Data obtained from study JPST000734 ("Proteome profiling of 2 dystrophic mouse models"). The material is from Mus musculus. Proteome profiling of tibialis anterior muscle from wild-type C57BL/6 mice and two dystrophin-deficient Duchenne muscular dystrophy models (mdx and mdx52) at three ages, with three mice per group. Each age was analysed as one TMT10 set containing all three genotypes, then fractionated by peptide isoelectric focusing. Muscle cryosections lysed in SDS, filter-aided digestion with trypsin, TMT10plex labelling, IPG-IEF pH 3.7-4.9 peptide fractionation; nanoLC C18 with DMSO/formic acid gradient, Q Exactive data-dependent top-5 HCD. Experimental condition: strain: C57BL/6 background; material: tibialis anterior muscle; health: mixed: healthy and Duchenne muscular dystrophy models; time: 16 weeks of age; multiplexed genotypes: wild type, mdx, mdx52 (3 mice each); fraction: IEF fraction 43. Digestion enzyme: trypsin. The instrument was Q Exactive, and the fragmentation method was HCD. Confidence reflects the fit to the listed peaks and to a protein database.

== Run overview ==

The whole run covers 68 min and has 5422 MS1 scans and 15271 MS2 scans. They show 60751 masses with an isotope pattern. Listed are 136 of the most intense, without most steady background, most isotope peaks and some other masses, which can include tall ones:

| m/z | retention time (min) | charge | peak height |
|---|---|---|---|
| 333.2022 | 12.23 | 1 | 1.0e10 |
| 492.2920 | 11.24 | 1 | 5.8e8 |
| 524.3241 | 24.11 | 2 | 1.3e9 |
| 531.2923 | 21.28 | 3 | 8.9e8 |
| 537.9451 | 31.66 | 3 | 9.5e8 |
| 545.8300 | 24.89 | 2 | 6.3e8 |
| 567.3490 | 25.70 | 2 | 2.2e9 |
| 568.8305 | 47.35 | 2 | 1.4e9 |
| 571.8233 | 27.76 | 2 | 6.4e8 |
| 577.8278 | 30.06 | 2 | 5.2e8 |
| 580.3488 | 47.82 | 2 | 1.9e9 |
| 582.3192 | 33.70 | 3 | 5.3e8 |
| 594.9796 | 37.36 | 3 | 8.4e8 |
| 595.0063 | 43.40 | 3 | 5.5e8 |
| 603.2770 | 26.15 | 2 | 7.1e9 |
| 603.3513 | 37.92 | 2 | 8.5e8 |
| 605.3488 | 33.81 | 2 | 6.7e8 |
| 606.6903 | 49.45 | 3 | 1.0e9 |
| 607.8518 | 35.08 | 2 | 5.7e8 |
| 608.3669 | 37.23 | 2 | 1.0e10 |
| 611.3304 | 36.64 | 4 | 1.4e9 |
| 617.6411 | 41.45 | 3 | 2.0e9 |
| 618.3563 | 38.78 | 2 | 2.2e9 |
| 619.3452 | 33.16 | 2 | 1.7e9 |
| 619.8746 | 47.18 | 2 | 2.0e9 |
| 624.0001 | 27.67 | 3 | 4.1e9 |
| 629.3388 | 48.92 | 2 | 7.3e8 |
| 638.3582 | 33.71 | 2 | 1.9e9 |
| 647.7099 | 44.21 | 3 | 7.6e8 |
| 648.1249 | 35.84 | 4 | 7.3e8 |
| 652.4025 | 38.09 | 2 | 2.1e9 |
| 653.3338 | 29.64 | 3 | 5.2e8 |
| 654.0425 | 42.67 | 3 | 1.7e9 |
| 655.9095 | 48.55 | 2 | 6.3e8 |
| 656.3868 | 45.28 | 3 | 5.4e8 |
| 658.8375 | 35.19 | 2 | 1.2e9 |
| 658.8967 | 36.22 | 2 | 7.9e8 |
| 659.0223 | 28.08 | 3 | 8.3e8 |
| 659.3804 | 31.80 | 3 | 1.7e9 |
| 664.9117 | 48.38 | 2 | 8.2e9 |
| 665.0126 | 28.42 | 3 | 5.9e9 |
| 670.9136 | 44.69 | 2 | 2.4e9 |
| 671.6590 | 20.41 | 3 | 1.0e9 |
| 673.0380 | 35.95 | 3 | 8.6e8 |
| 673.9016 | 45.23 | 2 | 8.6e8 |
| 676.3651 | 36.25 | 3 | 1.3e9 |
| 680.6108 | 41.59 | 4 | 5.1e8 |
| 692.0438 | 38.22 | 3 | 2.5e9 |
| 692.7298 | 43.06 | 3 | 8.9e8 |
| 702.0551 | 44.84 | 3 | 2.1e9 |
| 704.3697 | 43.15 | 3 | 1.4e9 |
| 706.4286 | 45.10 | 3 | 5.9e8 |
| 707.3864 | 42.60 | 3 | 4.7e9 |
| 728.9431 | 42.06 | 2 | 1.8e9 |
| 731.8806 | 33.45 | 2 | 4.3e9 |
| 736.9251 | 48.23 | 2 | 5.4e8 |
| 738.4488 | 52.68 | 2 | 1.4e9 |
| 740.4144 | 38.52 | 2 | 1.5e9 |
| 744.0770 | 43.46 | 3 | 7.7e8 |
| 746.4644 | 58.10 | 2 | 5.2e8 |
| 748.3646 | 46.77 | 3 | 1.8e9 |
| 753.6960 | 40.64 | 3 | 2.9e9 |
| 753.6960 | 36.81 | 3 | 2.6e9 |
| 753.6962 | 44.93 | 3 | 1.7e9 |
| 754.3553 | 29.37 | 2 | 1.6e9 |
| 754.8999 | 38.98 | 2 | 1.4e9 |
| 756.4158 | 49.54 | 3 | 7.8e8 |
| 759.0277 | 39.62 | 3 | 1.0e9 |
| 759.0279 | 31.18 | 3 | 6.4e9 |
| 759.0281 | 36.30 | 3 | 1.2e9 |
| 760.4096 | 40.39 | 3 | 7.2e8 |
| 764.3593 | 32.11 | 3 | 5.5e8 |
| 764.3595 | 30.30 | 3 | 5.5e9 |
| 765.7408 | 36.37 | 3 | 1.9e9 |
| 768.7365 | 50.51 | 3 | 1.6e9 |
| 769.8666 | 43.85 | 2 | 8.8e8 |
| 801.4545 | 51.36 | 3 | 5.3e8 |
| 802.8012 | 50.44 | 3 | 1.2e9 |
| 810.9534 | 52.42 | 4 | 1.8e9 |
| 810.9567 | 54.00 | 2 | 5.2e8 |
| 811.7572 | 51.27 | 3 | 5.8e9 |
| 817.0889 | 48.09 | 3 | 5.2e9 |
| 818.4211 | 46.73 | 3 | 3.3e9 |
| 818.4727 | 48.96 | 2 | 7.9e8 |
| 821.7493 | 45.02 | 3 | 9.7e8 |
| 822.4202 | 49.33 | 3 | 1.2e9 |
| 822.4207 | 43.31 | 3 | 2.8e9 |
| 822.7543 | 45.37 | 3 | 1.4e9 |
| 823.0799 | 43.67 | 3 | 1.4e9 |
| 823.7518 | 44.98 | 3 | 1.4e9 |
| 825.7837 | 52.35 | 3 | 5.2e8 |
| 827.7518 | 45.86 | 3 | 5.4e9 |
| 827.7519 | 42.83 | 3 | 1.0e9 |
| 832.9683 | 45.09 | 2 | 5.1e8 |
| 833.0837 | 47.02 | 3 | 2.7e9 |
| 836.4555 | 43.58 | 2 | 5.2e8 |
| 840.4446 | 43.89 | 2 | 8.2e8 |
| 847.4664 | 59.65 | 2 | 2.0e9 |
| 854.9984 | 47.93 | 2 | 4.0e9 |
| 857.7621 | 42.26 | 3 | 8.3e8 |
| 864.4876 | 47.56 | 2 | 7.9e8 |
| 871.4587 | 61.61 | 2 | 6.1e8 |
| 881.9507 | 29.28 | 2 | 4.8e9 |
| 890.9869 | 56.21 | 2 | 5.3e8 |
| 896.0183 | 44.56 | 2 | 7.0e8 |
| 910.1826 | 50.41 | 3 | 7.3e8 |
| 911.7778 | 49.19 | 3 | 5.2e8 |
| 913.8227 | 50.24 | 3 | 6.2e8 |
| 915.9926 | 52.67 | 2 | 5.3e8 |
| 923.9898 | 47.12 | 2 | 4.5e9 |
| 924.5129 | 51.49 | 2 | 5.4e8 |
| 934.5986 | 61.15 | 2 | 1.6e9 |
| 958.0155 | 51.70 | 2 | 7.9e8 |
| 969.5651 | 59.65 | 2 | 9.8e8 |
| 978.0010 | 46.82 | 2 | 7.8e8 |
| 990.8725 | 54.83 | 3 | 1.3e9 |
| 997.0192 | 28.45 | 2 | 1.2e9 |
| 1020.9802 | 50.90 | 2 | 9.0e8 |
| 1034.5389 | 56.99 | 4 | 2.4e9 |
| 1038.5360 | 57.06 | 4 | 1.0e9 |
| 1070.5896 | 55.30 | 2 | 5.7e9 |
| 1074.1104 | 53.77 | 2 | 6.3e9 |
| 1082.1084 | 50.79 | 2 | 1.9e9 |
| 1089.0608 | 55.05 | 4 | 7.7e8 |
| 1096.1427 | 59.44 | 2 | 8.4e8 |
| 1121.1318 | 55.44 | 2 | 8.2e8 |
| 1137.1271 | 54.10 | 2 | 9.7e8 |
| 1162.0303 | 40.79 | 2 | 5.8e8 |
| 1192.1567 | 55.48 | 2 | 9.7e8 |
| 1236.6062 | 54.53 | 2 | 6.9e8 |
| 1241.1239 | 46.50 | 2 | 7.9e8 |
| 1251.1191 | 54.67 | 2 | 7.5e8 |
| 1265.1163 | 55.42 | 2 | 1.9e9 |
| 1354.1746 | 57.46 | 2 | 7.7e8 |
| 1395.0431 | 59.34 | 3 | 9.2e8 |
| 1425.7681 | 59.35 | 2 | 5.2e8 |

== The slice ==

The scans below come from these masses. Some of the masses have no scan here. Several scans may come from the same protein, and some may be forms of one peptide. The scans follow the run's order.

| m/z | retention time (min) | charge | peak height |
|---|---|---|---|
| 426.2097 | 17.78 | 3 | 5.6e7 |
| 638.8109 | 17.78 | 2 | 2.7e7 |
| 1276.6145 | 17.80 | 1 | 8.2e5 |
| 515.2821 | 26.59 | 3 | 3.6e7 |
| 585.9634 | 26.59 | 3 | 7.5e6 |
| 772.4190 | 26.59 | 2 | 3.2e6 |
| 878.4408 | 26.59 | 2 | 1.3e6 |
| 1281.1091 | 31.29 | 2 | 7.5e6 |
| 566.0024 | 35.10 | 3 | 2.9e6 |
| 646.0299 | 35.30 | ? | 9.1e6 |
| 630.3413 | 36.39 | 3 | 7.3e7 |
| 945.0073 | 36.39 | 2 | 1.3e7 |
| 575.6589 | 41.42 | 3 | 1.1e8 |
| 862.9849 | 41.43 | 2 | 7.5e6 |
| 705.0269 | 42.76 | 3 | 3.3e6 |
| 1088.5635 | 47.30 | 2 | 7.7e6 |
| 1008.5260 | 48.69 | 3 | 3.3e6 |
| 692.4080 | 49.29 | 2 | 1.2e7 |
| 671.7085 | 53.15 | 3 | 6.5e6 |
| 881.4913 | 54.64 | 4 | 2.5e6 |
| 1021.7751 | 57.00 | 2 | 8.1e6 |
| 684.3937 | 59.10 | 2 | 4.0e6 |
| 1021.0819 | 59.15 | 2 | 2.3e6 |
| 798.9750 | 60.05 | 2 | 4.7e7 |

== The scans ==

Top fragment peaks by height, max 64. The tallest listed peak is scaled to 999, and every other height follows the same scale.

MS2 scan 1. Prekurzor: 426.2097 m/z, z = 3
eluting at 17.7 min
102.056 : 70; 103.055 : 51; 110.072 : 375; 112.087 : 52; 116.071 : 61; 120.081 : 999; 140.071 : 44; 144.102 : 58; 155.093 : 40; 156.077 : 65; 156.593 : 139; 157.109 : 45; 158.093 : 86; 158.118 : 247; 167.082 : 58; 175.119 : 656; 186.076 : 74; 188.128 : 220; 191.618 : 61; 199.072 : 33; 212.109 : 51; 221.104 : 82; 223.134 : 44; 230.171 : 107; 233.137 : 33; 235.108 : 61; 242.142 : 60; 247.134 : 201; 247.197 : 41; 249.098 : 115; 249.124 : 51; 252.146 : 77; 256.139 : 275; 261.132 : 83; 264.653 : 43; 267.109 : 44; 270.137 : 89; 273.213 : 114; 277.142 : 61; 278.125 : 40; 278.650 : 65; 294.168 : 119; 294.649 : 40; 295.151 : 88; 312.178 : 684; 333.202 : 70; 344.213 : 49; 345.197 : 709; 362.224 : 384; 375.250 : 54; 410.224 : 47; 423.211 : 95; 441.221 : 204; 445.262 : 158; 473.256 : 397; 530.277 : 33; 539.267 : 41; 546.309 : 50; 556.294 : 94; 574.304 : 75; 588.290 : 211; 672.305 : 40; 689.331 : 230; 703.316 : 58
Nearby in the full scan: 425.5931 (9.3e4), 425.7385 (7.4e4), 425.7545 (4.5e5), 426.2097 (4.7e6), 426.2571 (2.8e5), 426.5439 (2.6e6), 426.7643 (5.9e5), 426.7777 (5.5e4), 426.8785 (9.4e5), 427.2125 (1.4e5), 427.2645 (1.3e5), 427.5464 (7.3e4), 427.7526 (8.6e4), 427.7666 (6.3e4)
Likeliest peptide: [+229.1629]-DQTDFEHR
Chance of being right: 0.99
Also possible: -
From: ATP-dependent 6-phosphofructokinase, muscle type (Pfkm, P47857)
Assignments:
| m/z | ion |
|---|---|
| 102.056 | imm E |
| 110.072 | imm H |
| 112.087 | imm R-NH3 |
| 120.081 | imm F |
| 156.593 | y2 2+ |
| 157.109 | y1-H2O |
| 158.093 | y1-NH3 |
| 175.119 | y1 |
| 212.109 | y3-H2O 2+ |
| 230.171 | tag ion |
| 249.098 | int(EH-H2O) |
| 267.109 | int(EH) |
| 294.168 | y2-H2O |
| 294.649 | y4 2+ |
| 295.151 | y2-NH3 |
| 312.178 | y2 |
| 345.197 | b1 |
| 423.211 | y3-H2O |
| 441.221 | y3 |
| 445.262 | a2 |
| 473.256 | b2 |
| 546.309 | a3 |
| 556.294 | b3-H2O |
| 574.304 | b3 |
| 588.290 | y4 |
| 672.305 | b4-NH3 |
| 689.331 | b4 |
| 703.316 | y5 |

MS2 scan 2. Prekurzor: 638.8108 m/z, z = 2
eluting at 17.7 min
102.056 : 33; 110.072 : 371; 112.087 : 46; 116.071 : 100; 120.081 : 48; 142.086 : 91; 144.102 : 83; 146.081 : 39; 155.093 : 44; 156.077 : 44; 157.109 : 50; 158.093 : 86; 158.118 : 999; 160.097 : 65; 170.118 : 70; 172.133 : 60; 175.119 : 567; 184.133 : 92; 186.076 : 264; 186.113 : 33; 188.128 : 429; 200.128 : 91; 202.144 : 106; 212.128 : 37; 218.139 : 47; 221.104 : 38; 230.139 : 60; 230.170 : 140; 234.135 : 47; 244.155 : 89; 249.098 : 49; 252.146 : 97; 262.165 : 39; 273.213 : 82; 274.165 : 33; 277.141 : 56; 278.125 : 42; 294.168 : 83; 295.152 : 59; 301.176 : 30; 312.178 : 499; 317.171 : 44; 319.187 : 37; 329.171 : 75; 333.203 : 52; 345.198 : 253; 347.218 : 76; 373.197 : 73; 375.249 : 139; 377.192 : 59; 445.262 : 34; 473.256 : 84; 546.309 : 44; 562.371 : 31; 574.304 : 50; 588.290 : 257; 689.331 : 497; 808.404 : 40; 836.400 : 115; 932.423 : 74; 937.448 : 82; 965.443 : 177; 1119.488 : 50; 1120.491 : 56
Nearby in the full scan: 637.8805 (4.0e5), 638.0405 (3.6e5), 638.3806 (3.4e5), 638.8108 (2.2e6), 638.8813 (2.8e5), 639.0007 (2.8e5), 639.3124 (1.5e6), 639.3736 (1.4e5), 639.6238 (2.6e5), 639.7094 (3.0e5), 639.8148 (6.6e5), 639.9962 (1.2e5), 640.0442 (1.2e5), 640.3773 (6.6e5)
Same neutral mass as scan 1, in a different charge state and at about the same time. Recurring here: scan 1's b1, b2, b3, b4, y1, y2 and y4.
Likeliest peptide: [+229.1629]-DQTDFEHR
Chance of being right: 0.99
Also possible: -
From: ATP-dependent 6-phosphofructokinase, muscle type (Pfkm, P47857)
Assignments:
| m/z | ion |
|---|---|
| 102.056 | imm E |
| 110.072 | imm H |
| 112.087 | imm R-NH3 |
| 120.081 | imm F |
| 157.109 | y1-H2O |
| 158.093 | y1-NH3 |
| 175.119 | y1 |
| 230.170 | tag ion |
| 294.168 | y2-H2O |
| 295.152 | y2-NH3 |
| 312.178 | y2 |
| 345.198 | b1 |
| 445.262 | a2 |
| 473.256 | b2 |
| 546.309 | a3 |
| 574.304 | b3 |
| 588.290 | y4 |
| 689.331 | b4 |
| 808.404 | a5 |
| 836.400 | b5 |
| 932.423 | y7 |
| 937.448 | a6 |
| 965.443 | b6 |

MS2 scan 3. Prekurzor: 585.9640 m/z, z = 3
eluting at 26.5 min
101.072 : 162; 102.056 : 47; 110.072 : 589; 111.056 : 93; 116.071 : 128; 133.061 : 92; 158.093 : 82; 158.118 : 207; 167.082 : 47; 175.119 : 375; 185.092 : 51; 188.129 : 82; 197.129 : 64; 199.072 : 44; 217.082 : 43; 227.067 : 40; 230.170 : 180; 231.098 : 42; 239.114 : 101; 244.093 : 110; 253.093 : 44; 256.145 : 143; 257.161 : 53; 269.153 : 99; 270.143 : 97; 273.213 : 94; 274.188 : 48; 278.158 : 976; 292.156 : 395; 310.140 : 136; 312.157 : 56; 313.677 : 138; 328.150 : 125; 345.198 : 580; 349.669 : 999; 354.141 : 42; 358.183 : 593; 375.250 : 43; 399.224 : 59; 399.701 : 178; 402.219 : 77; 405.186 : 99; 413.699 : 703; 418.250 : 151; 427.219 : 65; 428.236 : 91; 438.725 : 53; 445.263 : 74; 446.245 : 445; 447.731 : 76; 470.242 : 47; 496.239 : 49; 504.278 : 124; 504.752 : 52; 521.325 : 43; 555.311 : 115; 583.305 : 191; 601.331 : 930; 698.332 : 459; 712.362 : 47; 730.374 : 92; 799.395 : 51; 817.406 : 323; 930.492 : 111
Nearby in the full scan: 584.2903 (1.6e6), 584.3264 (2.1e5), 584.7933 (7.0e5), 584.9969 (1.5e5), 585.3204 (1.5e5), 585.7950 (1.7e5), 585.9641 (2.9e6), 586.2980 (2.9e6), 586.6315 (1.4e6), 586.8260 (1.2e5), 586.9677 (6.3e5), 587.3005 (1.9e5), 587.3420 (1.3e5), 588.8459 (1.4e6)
Likeliest peptide: [+229.1629]-DTHDQLSEPSE[+14.0157]VR
Chance of being right: 0.90
Also possible: -
From: Plectin (Plec, Q9QXS1)
Assignments:
| m/z | ion |
|---|---|
| 101.072 | imm Q |
| 102.056 | imm E |
| 110.072 | imm H |
| 158.093 | y1-NH3 |
| 167.082 | int(PS-H2O) |
| 175.119 | y1 |
| 185.092 | int(PS) |
| 199.072 | int(SE-H2O) |
| 217.082 | int(SE) |
| 230.170 | tag ion |
| 231.098 | int(SE[+14.0157]) |
| 239.114 | int(TH) |
| 244.093 | int(DQ) |
| 253.093 | int(HD) |
| 257.161 | y2-NH3 |
| 274.188 | y2 |
| 292.156 | b3 2+ |
| 310.140 | int(PSE[+14.0157]-H2O) |
| 328.150 | int(PSE[+14.0157]) |
| 345.198 | b1 |
| 349.669 | b4 2+ |
| 354.141 | int(THD) |
| 405.186 | b5-NH3 2+ |
| 413.699 | b5 2+ |
| 418.250 | a2 |
| 427.219 | int(LSEP) |
| 428.236 | b2-H2O |
| 446.245 | b2 |
| 470.242 | b6 2+ |
| 504.278 | y4 |
| 504.752 | b7-H2O 2+ |
| 555.311 | a3 |
| 583.305 | b3 |
| 601.331 | y5 |
| 698.332 | b4 |
| 712.362 | y6-H2O |
| 730.374 | y6 |
| 799.395 | y7-H2O |
| 817.406 | y7 |
| 930.492 | y8 |

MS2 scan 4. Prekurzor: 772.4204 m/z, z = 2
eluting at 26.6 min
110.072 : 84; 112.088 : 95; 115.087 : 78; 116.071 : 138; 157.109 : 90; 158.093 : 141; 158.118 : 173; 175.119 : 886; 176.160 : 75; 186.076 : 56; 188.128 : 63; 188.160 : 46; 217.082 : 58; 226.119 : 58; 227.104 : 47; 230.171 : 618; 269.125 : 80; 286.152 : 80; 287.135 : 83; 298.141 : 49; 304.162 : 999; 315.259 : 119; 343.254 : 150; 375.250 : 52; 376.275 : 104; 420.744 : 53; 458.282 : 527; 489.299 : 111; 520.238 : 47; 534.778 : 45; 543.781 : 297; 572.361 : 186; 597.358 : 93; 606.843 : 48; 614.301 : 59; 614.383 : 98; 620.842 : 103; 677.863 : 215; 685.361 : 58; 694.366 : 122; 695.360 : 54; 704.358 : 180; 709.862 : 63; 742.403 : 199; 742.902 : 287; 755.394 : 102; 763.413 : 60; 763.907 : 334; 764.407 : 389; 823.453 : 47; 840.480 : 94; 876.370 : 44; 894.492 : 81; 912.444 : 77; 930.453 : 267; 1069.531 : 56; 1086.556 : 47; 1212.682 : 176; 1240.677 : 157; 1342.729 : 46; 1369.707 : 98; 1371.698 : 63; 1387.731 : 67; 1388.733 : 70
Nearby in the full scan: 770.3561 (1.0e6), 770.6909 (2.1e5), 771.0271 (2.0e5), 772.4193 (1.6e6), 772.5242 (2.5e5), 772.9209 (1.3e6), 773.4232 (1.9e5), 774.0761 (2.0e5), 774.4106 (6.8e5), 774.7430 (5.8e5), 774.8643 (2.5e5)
Likeliest peptide: [+229.1629]-IDRPEAISEER
Chance of being right: 0.99
Also possible: -
From: Small COPII coat GTPase SAR1B (Sar1b, Q9CQC9)
Assignments:
| m/z | ion |
|---|---|
| 112.088 | imm R-NH3 |
| 157.109 | y1-H2O |
| 158.093 | y1-NH3 |
| 175.119 | y1 |
| 217.082 | int(SE) |
| 227.104 | int(PE) |
| 230.171 | tag ion |
| 286.152 | y2-H2O |
| 287.135 | y2-NH3 |
| 298.141 | int(PEA) |
| 304.162 | y2 |
| 315.259 | a1 |
| 343.254 | b1 |
| 420.744 | b5 2+ |
| 458.282 | b2 |
| 520.238 | y4 |
| 534.778 | y9-H2O 2+ |
| 543.781 | y9 2+ |
| 597.358 | b3-NH3 |
| 614.383 | b3 |
| 620.842 | b9 2+ |
| 685.361 | b10 2+ |
| 704.358 | y6 |
| 763.413 | p-H2O 2+ |
| 763.907 | p-NH3 2+ |
| 764.407 | p-NH3 2+ M+1 |
| 823.453 | b5-NH3 |
| 840.480 | b5 |
| 894.492 | b6-NH3 |
| 912.444 | y8-H2O |
| 930.453 | y8 |
| 1069.531 | y9-NH3 |
| 1086.556 | y9 |
| 1212.682 | a9 |
| 1240.677 | b9 |
| 1369.707 | b10 |

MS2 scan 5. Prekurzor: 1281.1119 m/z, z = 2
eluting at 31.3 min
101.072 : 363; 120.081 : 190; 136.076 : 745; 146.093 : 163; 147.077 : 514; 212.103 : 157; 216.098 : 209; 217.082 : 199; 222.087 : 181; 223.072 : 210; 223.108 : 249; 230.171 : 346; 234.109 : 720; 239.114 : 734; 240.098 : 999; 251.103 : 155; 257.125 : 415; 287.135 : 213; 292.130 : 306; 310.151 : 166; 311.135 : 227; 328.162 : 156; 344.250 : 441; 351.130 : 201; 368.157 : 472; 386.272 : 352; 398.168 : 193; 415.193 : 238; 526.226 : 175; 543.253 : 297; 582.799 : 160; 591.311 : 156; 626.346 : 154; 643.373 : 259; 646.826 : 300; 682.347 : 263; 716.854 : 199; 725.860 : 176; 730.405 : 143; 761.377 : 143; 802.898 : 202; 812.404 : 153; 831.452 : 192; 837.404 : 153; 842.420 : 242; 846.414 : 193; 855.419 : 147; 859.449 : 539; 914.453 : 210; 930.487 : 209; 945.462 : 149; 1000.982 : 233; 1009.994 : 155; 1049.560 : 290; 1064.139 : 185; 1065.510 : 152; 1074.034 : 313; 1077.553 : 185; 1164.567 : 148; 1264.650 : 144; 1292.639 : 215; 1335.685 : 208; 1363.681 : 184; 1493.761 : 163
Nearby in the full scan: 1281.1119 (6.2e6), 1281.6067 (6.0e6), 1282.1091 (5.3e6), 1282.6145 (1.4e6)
Likeliest peptide: [+229.1629]-RQESEAFSQASATSYQQQASQ
Chance of being right: 0.99
Also possible: -
From: Myomesin-1 (Myom1, Q62234)
Assignments:
| m/z | ion |
|---|---|
| 101.072 | imm Q |
| 120.081 | imm F |
| 136.076 | imm Y |
| 147.077 | y1 |
| 216.098 | y2-H2O |
| 217.082 | y2-NH3 |
| 223.108 | int(SY-CO) |
| 230.171 | tag ion |
| 234.109 | y2 |
| 251.103 | int(SY) |
| 257.125 | int(QQ) |
| 287.135 | y3-H2O |
| 292.130 | int(YQ) |
| 328.162 | int(QQA) |
| 386.272 | b1 |
| 415.193 | y4-H2O |
| 543.253 | y5-H2O |
| 626.346 | b3-NH3 |
| 643.373 | b3 |
| 682.347 | b10 2+ |
| 716.854 | b11-H2O 2+ |
| 725.860 | b11 2+ |
| 730.405 | b4 |
| 761.377 | b12 2+ |
| 802.898 | b13-H2O 2+ |
| 831.452 | a5 |
| 842.420 | b5-NH3 |
| 846.414 | b14-H2O 2+ |
| 855.419 | b14 2+ |
| 859.449 | b5 |
| 930.487 | b6 |
| 1000.982 | b16 2+ |
| 1049.560 | a7 |
| 1077.553 | b7 |
| 1264.650 | a9 |
| 1292.639 | b9 |
| 1335.685 | a10 |
| 1363.681 | b10 |

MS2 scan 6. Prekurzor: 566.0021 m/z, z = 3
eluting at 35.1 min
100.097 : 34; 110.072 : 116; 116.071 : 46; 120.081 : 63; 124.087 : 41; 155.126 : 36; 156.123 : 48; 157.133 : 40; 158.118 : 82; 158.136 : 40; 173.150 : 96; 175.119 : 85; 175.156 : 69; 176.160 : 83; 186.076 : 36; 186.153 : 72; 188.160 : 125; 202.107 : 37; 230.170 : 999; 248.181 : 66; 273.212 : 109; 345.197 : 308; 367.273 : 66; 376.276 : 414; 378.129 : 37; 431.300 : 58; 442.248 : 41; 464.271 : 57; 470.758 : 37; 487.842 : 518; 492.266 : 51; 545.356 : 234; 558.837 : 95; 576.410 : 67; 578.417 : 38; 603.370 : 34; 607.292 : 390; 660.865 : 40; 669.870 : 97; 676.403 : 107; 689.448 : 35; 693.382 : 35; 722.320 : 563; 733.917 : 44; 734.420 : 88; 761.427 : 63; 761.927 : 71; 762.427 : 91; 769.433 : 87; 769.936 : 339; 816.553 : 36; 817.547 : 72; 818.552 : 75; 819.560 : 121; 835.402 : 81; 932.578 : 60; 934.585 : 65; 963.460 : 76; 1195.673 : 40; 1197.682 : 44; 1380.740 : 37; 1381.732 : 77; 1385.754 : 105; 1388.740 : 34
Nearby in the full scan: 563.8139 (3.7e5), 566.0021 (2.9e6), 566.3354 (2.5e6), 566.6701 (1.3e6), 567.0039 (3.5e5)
Likeliest peptide: [+229.1629]-DFDDIQK[+229.1629]K[+229.1629]
Chance of being right: 0.99
Also possible: -
From: Troponin T, fast skeletal muscle (Tnnt3, Q9QZ47)
Assignments:
| m/z | ion |
|---|---|
| 120.081 | imm F |
| 230.170 | tag ion |
| 345.197 | b1 |
| 367.273 | y2 2+ |
| 376.276 | y1 |
| 378.129 | int(FDD) |
| 431.300 | y3 2+ |
| 464.271 | a2 |
| 487.842 | y4 2+ |
| 492.266 | b2 |
| 545.356 | y5 2+ |
| 607.292 | b3 |
| 660.865 | b7 2+ |
| 676.403 | y7 2+ |
| 722.320 | b4 |
| 835.402 | b5 |
| 963.460 | b6 |

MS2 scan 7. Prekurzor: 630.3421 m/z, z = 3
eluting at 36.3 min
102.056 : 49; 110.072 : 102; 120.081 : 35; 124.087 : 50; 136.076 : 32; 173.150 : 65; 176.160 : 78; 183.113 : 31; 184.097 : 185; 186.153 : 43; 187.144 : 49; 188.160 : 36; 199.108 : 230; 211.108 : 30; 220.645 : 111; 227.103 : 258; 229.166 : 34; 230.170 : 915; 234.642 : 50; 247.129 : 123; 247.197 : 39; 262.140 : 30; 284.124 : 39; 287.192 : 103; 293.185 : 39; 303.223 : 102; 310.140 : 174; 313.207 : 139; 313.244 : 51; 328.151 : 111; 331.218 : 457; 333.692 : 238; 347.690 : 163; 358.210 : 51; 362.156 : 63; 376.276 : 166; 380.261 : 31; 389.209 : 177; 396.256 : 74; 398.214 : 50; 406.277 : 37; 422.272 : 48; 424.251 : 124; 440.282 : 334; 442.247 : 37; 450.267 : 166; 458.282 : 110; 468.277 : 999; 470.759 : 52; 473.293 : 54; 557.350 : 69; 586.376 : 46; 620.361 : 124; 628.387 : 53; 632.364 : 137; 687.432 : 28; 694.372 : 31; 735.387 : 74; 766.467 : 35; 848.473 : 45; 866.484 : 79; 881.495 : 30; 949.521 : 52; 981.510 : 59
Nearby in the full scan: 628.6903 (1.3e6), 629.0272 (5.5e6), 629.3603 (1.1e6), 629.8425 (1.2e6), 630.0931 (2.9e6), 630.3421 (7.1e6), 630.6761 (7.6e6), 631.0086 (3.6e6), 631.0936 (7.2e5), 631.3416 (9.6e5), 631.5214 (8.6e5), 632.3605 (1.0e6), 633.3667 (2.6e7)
Likeliest peptide: [+229.1629]-THPETLDK[+100.0160]FDK[+229.1629]
Chance of being right: 0.90
Also possible: -
From: Myoglobin (Mb, P04247)
Assignments:
| m/z | ion |
|---|---|
| 102.056 | imm E |
| 110.072 | imm H |
| 120.081 | imm F |
| 199.108 | int(PE-CO) |
| 227.103 | int(PE) |
| 230.170 | tag ion |
| 234.642 | b2 2+ |
| 303.223 | a1 |
| 310.140 | int(PET-H2O) |
| 328.151 | int(PET) |
| 331.218 | b1 |
| 347.690 | b4 2+ |
| 376.276 | y1 |
| 389.209 | b5-H2O 2+ |
| 398.214 | b5 2+ |
| 440.282 | a2 |
| 450.267 | b2-H2O |
| 468.277 | b2 |
| 473.293 | y2-H2O |
| 620.361 | y3-H2O |
| 694.372 | b4 |
| 848.473 | y4-H2O |
| 866.484 | y4 |
| 981.510 | y5 |

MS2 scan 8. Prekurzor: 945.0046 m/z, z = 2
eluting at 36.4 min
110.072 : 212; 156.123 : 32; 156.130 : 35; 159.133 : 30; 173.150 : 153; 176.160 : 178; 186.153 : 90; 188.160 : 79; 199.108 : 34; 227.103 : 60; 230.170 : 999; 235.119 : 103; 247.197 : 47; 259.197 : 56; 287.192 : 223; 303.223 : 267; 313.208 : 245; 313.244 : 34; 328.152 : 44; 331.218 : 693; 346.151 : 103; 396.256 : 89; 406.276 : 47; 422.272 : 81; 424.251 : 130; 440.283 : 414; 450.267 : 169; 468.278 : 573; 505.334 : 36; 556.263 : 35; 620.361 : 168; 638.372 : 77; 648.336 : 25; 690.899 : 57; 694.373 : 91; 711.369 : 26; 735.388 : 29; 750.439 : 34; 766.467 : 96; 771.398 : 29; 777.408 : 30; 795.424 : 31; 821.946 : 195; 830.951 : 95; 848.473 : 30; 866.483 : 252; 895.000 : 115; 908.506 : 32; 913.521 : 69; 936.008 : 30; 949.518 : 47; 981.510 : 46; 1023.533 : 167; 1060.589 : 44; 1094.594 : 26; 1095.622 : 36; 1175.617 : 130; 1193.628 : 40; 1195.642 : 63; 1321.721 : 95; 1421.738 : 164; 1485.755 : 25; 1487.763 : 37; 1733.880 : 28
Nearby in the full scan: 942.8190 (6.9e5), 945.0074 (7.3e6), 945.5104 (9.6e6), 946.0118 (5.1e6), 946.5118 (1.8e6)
Same neutral mass as scan 7, in a different charge state and at about the same time. Shared peaks include that scan's b1, b2, b4, y4 and y5.
Likeliest peptide: [+229.1629]-THPETLDK[+100.0160]FDK[+229.1629]
Chance of being right: 0.90
Also possible: -
From: Myoglobin (Mb, P04247)
Assignments:
| m/z | ion |
|---|---|
| 110.072 | imm H |
| 199.108 | int(PE-CO) |
| 227.103 | int(PE) |
| 230.170 | tag ion |
| 235.119 | int(HP) |
| 303.223 | a1 |
| 328.152 | int(PET) |
| 331.218 | b1 |
| 440.283 | a2 |
| 450.267 | b2-H2O |
| 468.278 | b2 |
| 556.263 | int(PETLD) |
| 620.361 | y3-H2O |
| 638.372 | y3 |
| 694.373 | b4 |
| 711.369 | y9 2+ |
| 777.408 | b5-H2O |
| 795.424 | b5 |
| 848.473 | y4-H2O |
| 866.483 | y4 |
| 908.506 | b6 |
| 936.008 | p-H2O 2+ |
| 981.510 | y5 |
| 1023.533 | b7 |
| 1094.594 | y6 |
| 1195.642 | y7 |
| 1421.738 | y9 |

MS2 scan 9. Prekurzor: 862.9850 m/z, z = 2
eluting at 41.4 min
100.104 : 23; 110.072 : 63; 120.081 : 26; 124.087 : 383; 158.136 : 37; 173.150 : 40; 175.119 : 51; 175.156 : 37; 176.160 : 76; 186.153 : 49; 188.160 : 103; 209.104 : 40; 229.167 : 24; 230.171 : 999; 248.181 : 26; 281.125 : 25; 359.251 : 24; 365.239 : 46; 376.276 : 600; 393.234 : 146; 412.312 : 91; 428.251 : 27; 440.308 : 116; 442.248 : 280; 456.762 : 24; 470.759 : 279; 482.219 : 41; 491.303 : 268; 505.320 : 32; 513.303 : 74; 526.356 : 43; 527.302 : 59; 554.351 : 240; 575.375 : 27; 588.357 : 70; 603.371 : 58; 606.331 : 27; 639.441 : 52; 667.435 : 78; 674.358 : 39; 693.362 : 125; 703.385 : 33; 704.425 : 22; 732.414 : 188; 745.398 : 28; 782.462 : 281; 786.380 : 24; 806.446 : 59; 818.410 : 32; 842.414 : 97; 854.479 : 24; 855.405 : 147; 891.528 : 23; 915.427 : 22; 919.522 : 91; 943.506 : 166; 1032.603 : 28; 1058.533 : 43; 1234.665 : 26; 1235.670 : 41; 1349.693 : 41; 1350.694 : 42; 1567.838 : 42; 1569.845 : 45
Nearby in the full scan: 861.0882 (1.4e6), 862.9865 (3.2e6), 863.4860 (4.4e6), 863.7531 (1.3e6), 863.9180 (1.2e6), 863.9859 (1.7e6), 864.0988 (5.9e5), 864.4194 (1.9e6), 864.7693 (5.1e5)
Likeliest peptide: [+229.1629]-PLNIDHLSDDK[+229.1629]
Chance of being right: 0.99
Also possible: -
From: Troponin T, fast skeletal muscle (Tnnt3, Q9QZ47)
Assignments:
| m/z | ion |
|---|---|
| 110.072 | imm H |
| 230.171 | tag ion |
| 359.251 | y1-NH3 |
| 376.276 | y1 |
| 412.312 | a2 |
| 440.308 | b2 |
| 491.303 | y2 |
| 526.356 | a3 |
| 554.351 | b3 |
| 606.331 | y3 |
| 639.441 | a4 |
| 667.435 | b4 |
| 693.362 | y4 |
| 782.462 | b5 |
| 806.446 | y5 |
| 854.479 | p-NH3 2+ |
| 891.528 | a6 |
| 919.522 | b6 |
| 943.506 | y6 |
| 1032.603 | b7 |
| 1058.533 | y7 |
| 1234.665 | b9 |
| 1349.693 | b10 |
| 1350.694 | b10 M+1 |

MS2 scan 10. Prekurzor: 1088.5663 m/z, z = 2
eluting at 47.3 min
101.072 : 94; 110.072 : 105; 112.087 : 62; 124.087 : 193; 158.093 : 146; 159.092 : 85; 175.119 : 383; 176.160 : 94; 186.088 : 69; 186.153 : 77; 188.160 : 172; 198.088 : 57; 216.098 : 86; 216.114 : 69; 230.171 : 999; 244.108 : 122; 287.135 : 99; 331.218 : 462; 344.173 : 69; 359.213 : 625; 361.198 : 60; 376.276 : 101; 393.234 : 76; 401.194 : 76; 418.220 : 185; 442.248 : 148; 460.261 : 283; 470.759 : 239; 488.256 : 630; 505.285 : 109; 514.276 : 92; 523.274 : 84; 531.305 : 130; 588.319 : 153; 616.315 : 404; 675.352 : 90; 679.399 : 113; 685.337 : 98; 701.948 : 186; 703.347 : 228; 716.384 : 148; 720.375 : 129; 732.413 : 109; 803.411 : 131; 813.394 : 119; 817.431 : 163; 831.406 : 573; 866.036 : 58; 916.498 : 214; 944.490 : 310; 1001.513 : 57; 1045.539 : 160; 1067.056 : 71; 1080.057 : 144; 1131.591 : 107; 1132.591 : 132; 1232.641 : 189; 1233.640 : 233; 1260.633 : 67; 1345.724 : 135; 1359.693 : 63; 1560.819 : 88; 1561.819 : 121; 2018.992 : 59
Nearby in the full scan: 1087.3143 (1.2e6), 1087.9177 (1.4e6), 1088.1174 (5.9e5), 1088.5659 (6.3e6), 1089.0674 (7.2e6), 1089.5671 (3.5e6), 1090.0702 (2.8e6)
Likeliest peptide: [+229.1629]-EEQSQITSQVTGQIGWR
Chance of being right: 0.99
Also possible: -
From: AP-2 complex subunit mu (Ap2m1, P84091)
Assignments:
| m/z | ion |
|---|---|
| 101.072 | imm Q |
| 112.087 | imm R-NH3 |
| 158.093 | y1-NH3 |
| 159.092 | imm W |
| 175.119 | y1 |
| 186.088 | int(GQ) |
| 198.088 | int(QS-H2O) |
| 216.098 | int(QS) |
| 216.114 | int(GW-CO) |
| 230.171 | tag ion |
| 244.108 | int(GW) |
| 287.135 | int(TGQ) |
| 331.218 | a1 |
| 344.173 | y2-NH3 |
| 359.213 | b1 |
| 361.198 | y2 |
| 401.194 | y3-NH3 |
| 418.220 | y3 |
| 460.261 | a2 |
| 488.256 | b2 |
| 514.276 | y4-NH3 |
| 531.305 | y4 |
| 588.319 | a3 |
| 616.315 | b3 |
| 675.352 | a4 |
| 685.337 | b4-H2O |
| 703.347 | b4 |
| 716.384 | y6 |
| 803.411 | a5 |
| 813.394 | b5-H2O |
| 817.431 | y7 |
| 831.406 | b5 |
| 916.498 | y8 |
| 944.490 | b6 |
| 1045.539 | b7 |
| 1080.057 | p-NH3 2+ |
| 1131.591 | y10 |
| 1132.591 | y10 M+1 |
| 1232.641 | y11 |
| 1233.640 | y11 M+1 |
| 1260.633 | b9 |
| 1345.724 | y12 |
| 1359.693 | b10 |
| 1560.819 | y14 |
| 1561.819 | y14 M+1 |

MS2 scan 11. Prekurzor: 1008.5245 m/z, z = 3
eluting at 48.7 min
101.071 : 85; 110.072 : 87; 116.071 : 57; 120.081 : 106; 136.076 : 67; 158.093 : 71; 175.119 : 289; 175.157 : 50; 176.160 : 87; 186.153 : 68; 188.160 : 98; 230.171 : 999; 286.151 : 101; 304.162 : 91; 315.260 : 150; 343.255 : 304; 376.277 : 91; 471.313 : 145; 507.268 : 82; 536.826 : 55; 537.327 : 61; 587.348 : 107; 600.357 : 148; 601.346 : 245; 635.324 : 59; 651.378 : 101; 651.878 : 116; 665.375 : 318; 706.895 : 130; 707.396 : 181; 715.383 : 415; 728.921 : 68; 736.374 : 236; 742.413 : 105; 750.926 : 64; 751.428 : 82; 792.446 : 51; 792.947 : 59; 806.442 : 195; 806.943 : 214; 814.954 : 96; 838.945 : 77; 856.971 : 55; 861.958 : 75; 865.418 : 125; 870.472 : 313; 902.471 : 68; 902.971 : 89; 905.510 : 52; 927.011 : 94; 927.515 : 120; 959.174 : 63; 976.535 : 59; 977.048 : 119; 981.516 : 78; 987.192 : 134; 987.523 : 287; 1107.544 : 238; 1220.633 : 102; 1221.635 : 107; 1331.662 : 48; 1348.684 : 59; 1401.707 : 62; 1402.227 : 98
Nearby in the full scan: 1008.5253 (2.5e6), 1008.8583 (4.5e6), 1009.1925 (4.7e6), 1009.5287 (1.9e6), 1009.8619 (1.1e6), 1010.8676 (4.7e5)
Likeliest peptide: [+229.1629]-LQEDK[+229.1629]EQM[+15.9949]AQQLVE[+14.0157]ETQGFQR
Chance of being right: 0.85
Also possible: -
From: Plectin (Plec, Q9QXS1)
Assignments:
| m/z | ion |
|---|---|
| 101.071 | imm Q |
| 120.081 | imm F |
| 158.093 | y1-NH3 |
| 175.119 | y1 |
| 230.171 | tag ion |
| 286.151 | y2-NH3 |
| 315.260 | a1 |
| 343.255 | b1 |
| 471.313 | b2 |
| 507.268 | y4 |
| 536.826 | b5 2+ |
| 537.327 | b5 2+ M+1 |
| 600.357 | b3 |
| 601.346 | b6 2+ |
| 635.324 | y5 |
| 665.375 | b7 2+ |
| 715.383 | b4 |
| 736.374 | y6 |
| 865.418 | y7 |
| 902.471 | b11 2+ |
| 902.971 | b11 2+ M+1 |
| 987.192 | p-CH4SO 3+ |
| 987.523 | p-CH4SO 3+ M+1 |
| 1107.544 | y9 |
| 1220.633 | y10 |
| 1221.635 | y10 M+1 |
| 1331.662 | y11-NH3 |
| 1348.684 | y11 |

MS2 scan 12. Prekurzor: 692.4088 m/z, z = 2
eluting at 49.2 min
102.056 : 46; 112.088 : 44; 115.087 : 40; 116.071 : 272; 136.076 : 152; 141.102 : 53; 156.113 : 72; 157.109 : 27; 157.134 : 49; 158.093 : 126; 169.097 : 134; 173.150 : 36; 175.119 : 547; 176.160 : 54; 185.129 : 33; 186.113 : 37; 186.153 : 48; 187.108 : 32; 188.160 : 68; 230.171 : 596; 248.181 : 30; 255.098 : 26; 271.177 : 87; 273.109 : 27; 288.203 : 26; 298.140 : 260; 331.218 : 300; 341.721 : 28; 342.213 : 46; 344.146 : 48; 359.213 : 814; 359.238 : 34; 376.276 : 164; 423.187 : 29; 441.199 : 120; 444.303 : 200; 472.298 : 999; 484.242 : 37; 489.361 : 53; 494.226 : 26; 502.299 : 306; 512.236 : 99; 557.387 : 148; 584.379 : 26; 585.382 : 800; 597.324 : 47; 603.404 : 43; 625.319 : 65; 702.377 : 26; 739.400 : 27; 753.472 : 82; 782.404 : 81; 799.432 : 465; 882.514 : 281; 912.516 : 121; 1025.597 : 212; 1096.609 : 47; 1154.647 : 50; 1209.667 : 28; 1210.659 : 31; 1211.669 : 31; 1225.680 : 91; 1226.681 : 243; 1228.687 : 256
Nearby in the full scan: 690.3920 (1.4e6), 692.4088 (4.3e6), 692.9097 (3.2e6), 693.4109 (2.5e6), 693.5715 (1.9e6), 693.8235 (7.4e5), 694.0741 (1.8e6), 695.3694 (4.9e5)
Likeliest peptide: [+229.1629]-ELIPAEE[+14.0157]ALR
Chance of being right: 0.90
Also possible: -
From: Plectin (Plec, Q9QXS1)
Assignments:
| m/z | ion |
|---|---|
| 102.056 | imm E |
| 112.088 | imm R-NH3 |
| 141.102 | int(PA-CO) |
| 157.109 | y1-H2O |
| 157.134 | int(AL-CO) |
| 158.093 | y1-NH3 |
| 169.097 | int(PA) |
| 175.119 | y1 |
| 185.129 | int(AL) |
| 230.171 | tag ion |
| 255.098 | int(EE[+14.0157]-H2O) |
| 271.177 | y2-NH3 |
| 273.109 | int(EE[+14.0157]) |
| 288.203 | y2 |
| 298.140 | int(PAE) |
| 331.218 | a1 |
| 342.213 | y3-NH3 |
| 344.146 | int(AEE[+14.0157]) |
| 359.213 | b1 |
| 359.238 | y3 |
| 441.199 | int(PAEE[+14.0157]) |
| 444.303 | a2 |
| 472.298 | b2 |
| 502.299 | y4 |
| 512.236 | int(PAEE[+14.0157]A) |
| 557.387 | a3 |
| 585.382 | b3 |
| 625.319 | int(PAEE[+14.0157]AL) |
| 702.377 | y6 |
| 753.472 | b5 |
| 782.404 | y7-NH3 |
| 799.432 | y7 |
| 882.514 | b6 |
| 912.516 | y8 |
| 1025.597 | y9 |
| 1096.609 | b8 |

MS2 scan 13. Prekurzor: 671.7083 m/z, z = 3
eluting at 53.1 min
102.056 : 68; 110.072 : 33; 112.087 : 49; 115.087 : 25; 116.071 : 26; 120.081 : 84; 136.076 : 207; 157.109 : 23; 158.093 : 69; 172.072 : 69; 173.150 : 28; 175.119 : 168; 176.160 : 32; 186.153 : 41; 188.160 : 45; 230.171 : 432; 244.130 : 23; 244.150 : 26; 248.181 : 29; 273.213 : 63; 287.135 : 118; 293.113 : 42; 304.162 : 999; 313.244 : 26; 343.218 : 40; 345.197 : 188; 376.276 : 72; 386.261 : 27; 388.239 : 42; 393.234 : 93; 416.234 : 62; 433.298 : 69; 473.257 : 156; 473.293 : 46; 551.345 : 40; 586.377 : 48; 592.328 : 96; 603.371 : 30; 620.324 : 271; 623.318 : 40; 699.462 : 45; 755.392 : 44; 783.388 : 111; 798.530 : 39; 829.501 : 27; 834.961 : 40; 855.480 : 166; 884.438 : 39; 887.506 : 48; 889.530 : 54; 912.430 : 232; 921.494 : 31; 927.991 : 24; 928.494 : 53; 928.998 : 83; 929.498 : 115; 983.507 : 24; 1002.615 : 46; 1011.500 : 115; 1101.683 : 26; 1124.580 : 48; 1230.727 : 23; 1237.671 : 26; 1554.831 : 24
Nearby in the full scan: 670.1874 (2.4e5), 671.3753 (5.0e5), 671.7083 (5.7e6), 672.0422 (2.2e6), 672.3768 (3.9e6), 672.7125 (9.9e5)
Likeliest peptide: unknown

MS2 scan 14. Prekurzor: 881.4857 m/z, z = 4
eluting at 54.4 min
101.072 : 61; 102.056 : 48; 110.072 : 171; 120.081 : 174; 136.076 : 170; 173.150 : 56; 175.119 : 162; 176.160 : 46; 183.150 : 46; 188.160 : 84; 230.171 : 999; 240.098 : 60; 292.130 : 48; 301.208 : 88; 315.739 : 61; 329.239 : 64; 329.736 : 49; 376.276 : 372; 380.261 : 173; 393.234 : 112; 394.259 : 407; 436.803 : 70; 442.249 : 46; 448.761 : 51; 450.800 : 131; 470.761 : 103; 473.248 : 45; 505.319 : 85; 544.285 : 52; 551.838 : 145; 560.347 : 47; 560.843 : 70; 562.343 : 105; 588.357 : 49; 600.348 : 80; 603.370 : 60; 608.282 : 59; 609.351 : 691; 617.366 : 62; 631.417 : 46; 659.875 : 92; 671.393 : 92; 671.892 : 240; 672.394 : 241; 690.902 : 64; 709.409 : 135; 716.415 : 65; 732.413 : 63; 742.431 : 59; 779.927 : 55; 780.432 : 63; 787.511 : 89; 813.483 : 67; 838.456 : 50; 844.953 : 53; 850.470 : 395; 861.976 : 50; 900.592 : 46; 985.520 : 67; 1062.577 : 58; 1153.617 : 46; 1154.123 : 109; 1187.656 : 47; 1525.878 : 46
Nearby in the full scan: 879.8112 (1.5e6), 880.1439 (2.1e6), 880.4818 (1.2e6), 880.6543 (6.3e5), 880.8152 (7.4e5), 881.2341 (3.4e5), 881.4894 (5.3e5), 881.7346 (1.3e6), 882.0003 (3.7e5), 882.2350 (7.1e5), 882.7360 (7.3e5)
Likeliest peptide: [+229.1629]-AK[+229.1629]ELW[+15.9949]DTLYQLETDK[+229.1629]FEFGEK[+229.1629]
Chance of being right: 0.90
Also possible: -
From: Troponin T, fast skeletal muscle (Tnnt3, Q9QZ47)
Assignments:
| m/z | ion |
|---|---|
| 101.072 | imm Q |
| 102.056 | imm E |
| 120.081 | imm F |
| 136.076 | imm Y |
| 230.171 | tag ion |
| 292.130 | int(YQ) |
| 301.208 | b1 |
| 329.736 | b2 2+ |
| 376.276 | y1 |
| 394.259 | b3 2+ |
| 450.800 | b4 2+ |
| 505.319 | y2 |
| 551.838 | b5 2+ |
| 562.343 | y3 |
| 600.348 | b6-H2O 2+ |
| 609.351 | b6 2+ |
| 659.875 | b7 2+ |
| 671.892 | y7 2+ |
| 672.394 | y7 2+ M+1 |
| 709.409 | y4 |
| 716.415 | b8 2+ |
| 779.927 | y9 2+ |
| 780.432 | y9 2+ M+1 |
| 787.511 | b3 |
| 838.456 | y5 |
| 861.976 | b10 2+ |
| 900.592 | b4 |
| 985.520 | y6 |
| 1153.617 | y15 2+ |
| 1154.123 | y15 2+ M+1 |

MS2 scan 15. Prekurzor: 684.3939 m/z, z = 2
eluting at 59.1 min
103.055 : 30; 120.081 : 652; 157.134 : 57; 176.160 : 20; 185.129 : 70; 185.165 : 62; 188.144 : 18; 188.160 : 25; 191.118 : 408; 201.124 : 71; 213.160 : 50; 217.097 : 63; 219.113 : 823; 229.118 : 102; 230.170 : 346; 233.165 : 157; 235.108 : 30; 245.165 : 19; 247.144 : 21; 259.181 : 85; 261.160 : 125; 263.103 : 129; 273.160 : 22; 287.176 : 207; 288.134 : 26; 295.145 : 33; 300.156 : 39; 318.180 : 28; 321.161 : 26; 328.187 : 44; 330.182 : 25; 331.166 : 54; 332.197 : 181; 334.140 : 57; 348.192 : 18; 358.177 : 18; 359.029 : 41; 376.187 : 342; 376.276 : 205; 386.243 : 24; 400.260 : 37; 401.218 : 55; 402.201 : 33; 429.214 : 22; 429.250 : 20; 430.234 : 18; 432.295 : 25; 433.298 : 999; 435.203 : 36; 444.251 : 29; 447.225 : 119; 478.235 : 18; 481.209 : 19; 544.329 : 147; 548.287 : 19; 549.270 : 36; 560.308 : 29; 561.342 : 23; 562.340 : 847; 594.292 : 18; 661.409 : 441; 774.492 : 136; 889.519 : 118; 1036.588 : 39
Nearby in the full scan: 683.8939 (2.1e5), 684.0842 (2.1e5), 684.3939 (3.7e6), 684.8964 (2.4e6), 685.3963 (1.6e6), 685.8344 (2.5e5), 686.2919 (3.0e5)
Likeliest peptide: FALFDLVEGK[+229.1629]
Chance of being right: 0.99
Also possible: -
From: Myomesin-1 (Myom1, Q62234)
Assignments:
| m/z | ion |
|---|---|
| 120.081 | imm F |
| 157.134 | int(AL-CO) |
| 185.129 | int(AL) |
| 185.165 | int(LV-CO) |
| 191.118 | a2 |
| 201.124 | int(DL-CO) |
| 213.160 | int(LV) |
| 219.113 | b2 |
| 229.118 | int(DL) |
| 230.170 | tag ion |
| 233.165 | int(LF-CO) |
| 235.108 | int(FD-CO) |
| 261.160 | int(LF) |
| 263.103 | int(FD) |
| 328.187 | int(DLV) |
| 332.197 | b3 |
| 376.187 | int(LFD) |
| 376.276 | y1 |
| 433.298 | y2 |
| 447.225 | int(ALFD) |
| 544.329 | y3-H2O |
| 562.340 | y3 |
| 594.292 | b5 |
| 661.409 | y4 |
| 774.492 | y5 |
| 889.519 | y6 |
| 1036.588 | y7 |

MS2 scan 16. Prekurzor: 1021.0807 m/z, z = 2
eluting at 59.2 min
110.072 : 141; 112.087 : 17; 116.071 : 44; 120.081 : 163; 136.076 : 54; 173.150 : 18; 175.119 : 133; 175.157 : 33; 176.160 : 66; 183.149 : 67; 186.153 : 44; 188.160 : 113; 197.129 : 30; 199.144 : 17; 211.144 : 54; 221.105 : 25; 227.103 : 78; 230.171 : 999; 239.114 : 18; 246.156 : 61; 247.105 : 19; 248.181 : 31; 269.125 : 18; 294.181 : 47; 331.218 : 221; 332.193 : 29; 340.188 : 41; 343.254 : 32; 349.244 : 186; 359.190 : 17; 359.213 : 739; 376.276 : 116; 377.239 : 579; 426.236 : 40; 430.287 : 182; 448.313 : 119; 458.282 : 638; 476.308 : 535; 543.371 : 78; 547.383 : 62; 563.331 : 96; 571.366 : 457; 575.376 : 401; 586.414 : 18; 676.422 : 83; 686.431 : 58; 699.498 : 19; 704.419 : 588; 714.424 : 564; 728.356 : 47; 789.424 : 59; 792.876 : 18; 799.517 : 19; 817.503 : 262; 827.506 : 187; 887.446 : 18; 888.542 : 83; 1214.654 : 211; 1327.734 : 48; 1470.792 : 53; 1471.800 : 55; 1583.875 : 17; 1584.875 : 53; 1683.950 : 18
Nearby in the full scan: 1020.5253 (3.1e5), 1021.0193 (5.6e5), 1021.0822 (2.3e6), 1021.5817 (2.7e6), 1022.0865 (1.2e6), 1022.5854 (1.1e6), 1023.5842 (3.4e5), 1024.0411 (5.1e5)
Likeliest peptide: [+229.1629]-EVIE[+14.0157]LPLTNPELFQR
Chance of being right: 0.90
Also possible: -
From: 26S proteasome regulatory subunit 10B (Psmc6, P62334)
Assignments:
| m/z | ion |
|---|---|
| 112.087 | imm R-NH3 |
| 120.081 | imm F |
| 175.119 | y1 |
| 183.149 | int(LP-CO) |
| 211.144 | int(LP) |
| 227.103 | int(PE) |
| 230.171 | tag ion |
| 331.218 | a1 |
| 340.188 | int(PEL) |
| 359.213 | b1 |
| 426.236 | int(PLTN) |
| 430.287 | a2 |
| 458.282 | b2 |
| 543.371 | a3 |
| 563.331 | y4 |
| 571.366 | b3 |
| 686.431 | a4 |
| 714.424 | b4 |
| 789.424 | y6 |
| 799.517 | a5 |
| 827.506 | b5 |
| 1214.654 | y10 |
| 1327.734 | y11 |
| 1470.792 | y12 |
| 1471.800 | y12 M+1 |
| 1583.875 | y13 |

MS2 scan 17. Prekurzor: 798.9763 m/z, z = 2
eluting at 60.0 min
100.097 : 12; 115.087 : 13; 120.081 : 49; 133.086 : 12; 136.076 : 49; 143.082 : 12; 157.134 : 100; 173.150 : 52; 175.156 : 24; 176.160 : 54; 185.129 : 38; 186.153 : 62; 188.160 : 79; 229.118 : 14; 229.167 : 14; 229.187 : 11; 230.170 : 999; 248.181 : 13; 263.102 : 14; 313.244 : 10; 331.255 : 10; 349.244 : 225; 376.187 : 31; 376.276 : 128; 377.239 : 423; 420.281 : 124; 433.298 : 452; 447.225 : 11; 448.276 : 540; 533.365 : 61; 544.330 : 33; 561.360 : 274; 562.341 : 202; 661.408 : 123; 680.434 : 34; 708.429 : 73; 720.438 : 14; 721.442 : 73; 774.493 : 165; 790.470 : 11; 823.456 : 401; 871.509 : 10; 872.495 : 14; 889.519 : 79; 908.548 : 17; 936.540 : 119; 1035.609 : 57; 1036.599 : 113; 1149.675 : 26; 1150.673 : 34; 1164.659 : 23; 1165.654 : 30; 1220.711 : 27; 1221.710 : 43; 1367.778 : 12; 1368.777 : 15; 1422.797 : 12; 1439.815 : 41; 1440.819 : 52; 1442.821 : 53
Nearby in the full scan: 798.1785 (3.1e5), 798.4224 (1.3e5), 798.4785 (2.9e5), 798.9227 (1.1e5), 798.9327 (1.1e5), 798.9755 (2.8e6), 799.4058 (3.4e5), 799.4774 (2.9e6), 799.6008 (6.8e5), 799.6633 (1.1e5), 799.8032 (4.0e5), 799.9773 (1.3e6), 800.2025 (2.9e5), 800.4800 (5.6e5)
Compared with scan 15, the neutral mass is about 229.16 Da heavier. Shared peaks include that scan's y1, y2, y3, y4, y5 and y6. Moved by the same mass: that scan's b2 to 448.276, b3 to 561.360, b5 to 823.456.
Likeliest peptide: [+229.1629]-FALFDLVEGK[+229.1629]
Chance of being right: 0.99
Also possible: -
From: Myomesin-1 (Myom1, Q62234)
Assignments:
| m/z | ion |
|---|---|
| 120.081 | imm F |
| 157.134 | int(AL-CO) |
| 185.129 | int(AL) |
| 229.118 | int(DL) |
| 230.170 | tag ion |
| 263.102 | int(FD) |
| 349.244 | a1 |
| 376.187 | int(LFD) |
| 376.276 | y1 |
| 377.239 | b1 |
| 420.281 | a2 |
| 433.298 | y2 |
| 447.225 | int(ALFD) |
| 448.276 | b2 |
| 533.365 | a3 |
| 544.330 | y3-H2O |
| 561.360 | b3 |
| 562.341 | y3 |
| 661.408 | y4 |
| 680.434 | a4 |
| 708.429 | b4 |
| 774.493 | y5 |
| 823.456 | b5 |
| 871.509 | y6-H2O |
| 872.495 | y6-NH3 |
| 889.519 | y6 |
| 908.548 | a6 |
| 936.540 | b6 |
| 1035.609 | b7 |
| 1149.675 | y8 |
| 1150.673 | y8 M+1 |
| 1164.659 | b8 |
| 1165.654 | b8 M+1 |
| 1220.711 | y9 |

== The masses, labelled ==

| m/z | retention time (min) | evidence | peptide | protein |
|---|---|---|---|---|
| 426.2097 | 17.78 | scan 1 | [+229.1629]-DQTDFEHR | Pfkm |
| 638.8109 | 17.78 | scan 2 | [+229.1629]-DQTDFEHR | Pfkm |
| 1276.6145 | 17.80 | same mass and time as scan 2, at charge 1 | [+229.1629]-DQTDFEHR | Pfkm |
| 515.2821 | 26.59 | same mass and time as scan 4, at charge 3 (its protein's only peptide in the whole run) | [+229.1629]-IDRPEAISEER | Sar1b (rests on one peptide) |
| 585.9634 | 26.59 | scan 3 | [+229.1629]-DTHDQLSEPSE[+14.0157]VR | Plec |
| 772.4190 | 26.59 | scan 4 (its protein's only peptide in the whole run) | [+229.1629]-IDRPEAISEER | Sar1b (rests on one peptide) |
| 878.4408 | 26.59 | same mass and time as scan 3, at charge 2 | [+229.1629]-DTHDQLSEPSE[+14.0157]VR | Plec |
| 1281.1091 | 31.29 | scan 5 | [+229.1629]-RQESEAFSQASATSYQQQASQ | Myom1 |
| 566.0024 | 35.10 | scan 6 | [+229.1629]-DFDDIQK[+229.1629]K[+229.1629] | Tnnt3 |
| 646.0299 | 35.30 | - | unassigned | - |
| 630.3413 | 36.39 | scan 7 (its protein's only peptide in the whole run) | [+229.1629]-THPETLDK[+100.0160]FDK[+229.1629] | Mb (rests on one peptide) |
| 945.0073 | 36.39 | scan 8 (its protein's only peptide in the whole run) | [+229.1629]-THPETLDK[+100.0160]FDK[+229.1629] | Mb (rests on one peptide) |
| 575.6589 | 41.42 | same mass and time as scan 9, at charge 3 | [+229.1629]-PLNIDHLSDDK[+229.1629] | Tnnt3 |
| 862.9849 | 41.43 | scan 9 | [+229.1629]-PLNIDHLSDDK[+229.1629] | Tnnt3 |
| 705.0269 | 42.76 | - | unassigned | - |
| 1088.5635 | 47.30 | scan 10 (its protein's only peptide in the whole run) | [+229.1629]-EEQSQITSQVTGQIGWR | Ap2m1 (rests on one peptide) |
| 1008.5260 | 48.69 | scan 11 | [+229.1629]-LQEDK[+229.1629]EQM[+15.9949]AQQLVE[+14.0157]ETQGFQR | Plec |
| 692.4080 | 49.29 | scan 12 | [+229.1629]-ELIPAEE[+14.0157]ALR | Plec |
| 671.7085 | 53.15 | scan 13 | unassigned | - |
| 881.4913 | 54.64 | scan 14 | [+229.1629]-AK[+229.1629]ELW[+15.9949]DTLYQLETDK[+229.1629]FEFGEK[+229.1629] | Tnnt3 |
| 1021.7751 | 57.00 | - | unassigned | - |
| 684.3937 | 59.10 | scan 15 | FALFDLVEGK[+229.1629] | Myom1 |
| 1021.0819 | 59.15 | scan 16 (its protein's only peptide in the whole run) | [+229.1629]-EVIE[+14.0157]LPLTNPELFQR | Psmc6 (rests on one peptide) |
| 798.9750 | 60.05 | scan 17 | [+229.1629]-FALFDLVEGK[+229.1629] | Myom1 |

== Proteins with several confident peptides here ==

- Scans 3, 11 and 12: 3 peptides of Plectin (Plec, Q9QXS1). These scans cover residues 2491-2511, 3933-3942 and 3976-3988 of its 4691 residues.
- Scans 5, 15 and 17: 2 peptides of Myomesin-1 (Myom1, Q62234). These scans cover residues 55-75 and 677-686 of its 1667 residues.
- Scans 6, 9 and 14: 3 peptides of Troponin T, fast skeletal muscle (Tnnt3, Q9QZ47). These scans cover residues 69-76, 199-209 and 214-234 of its 272 residues.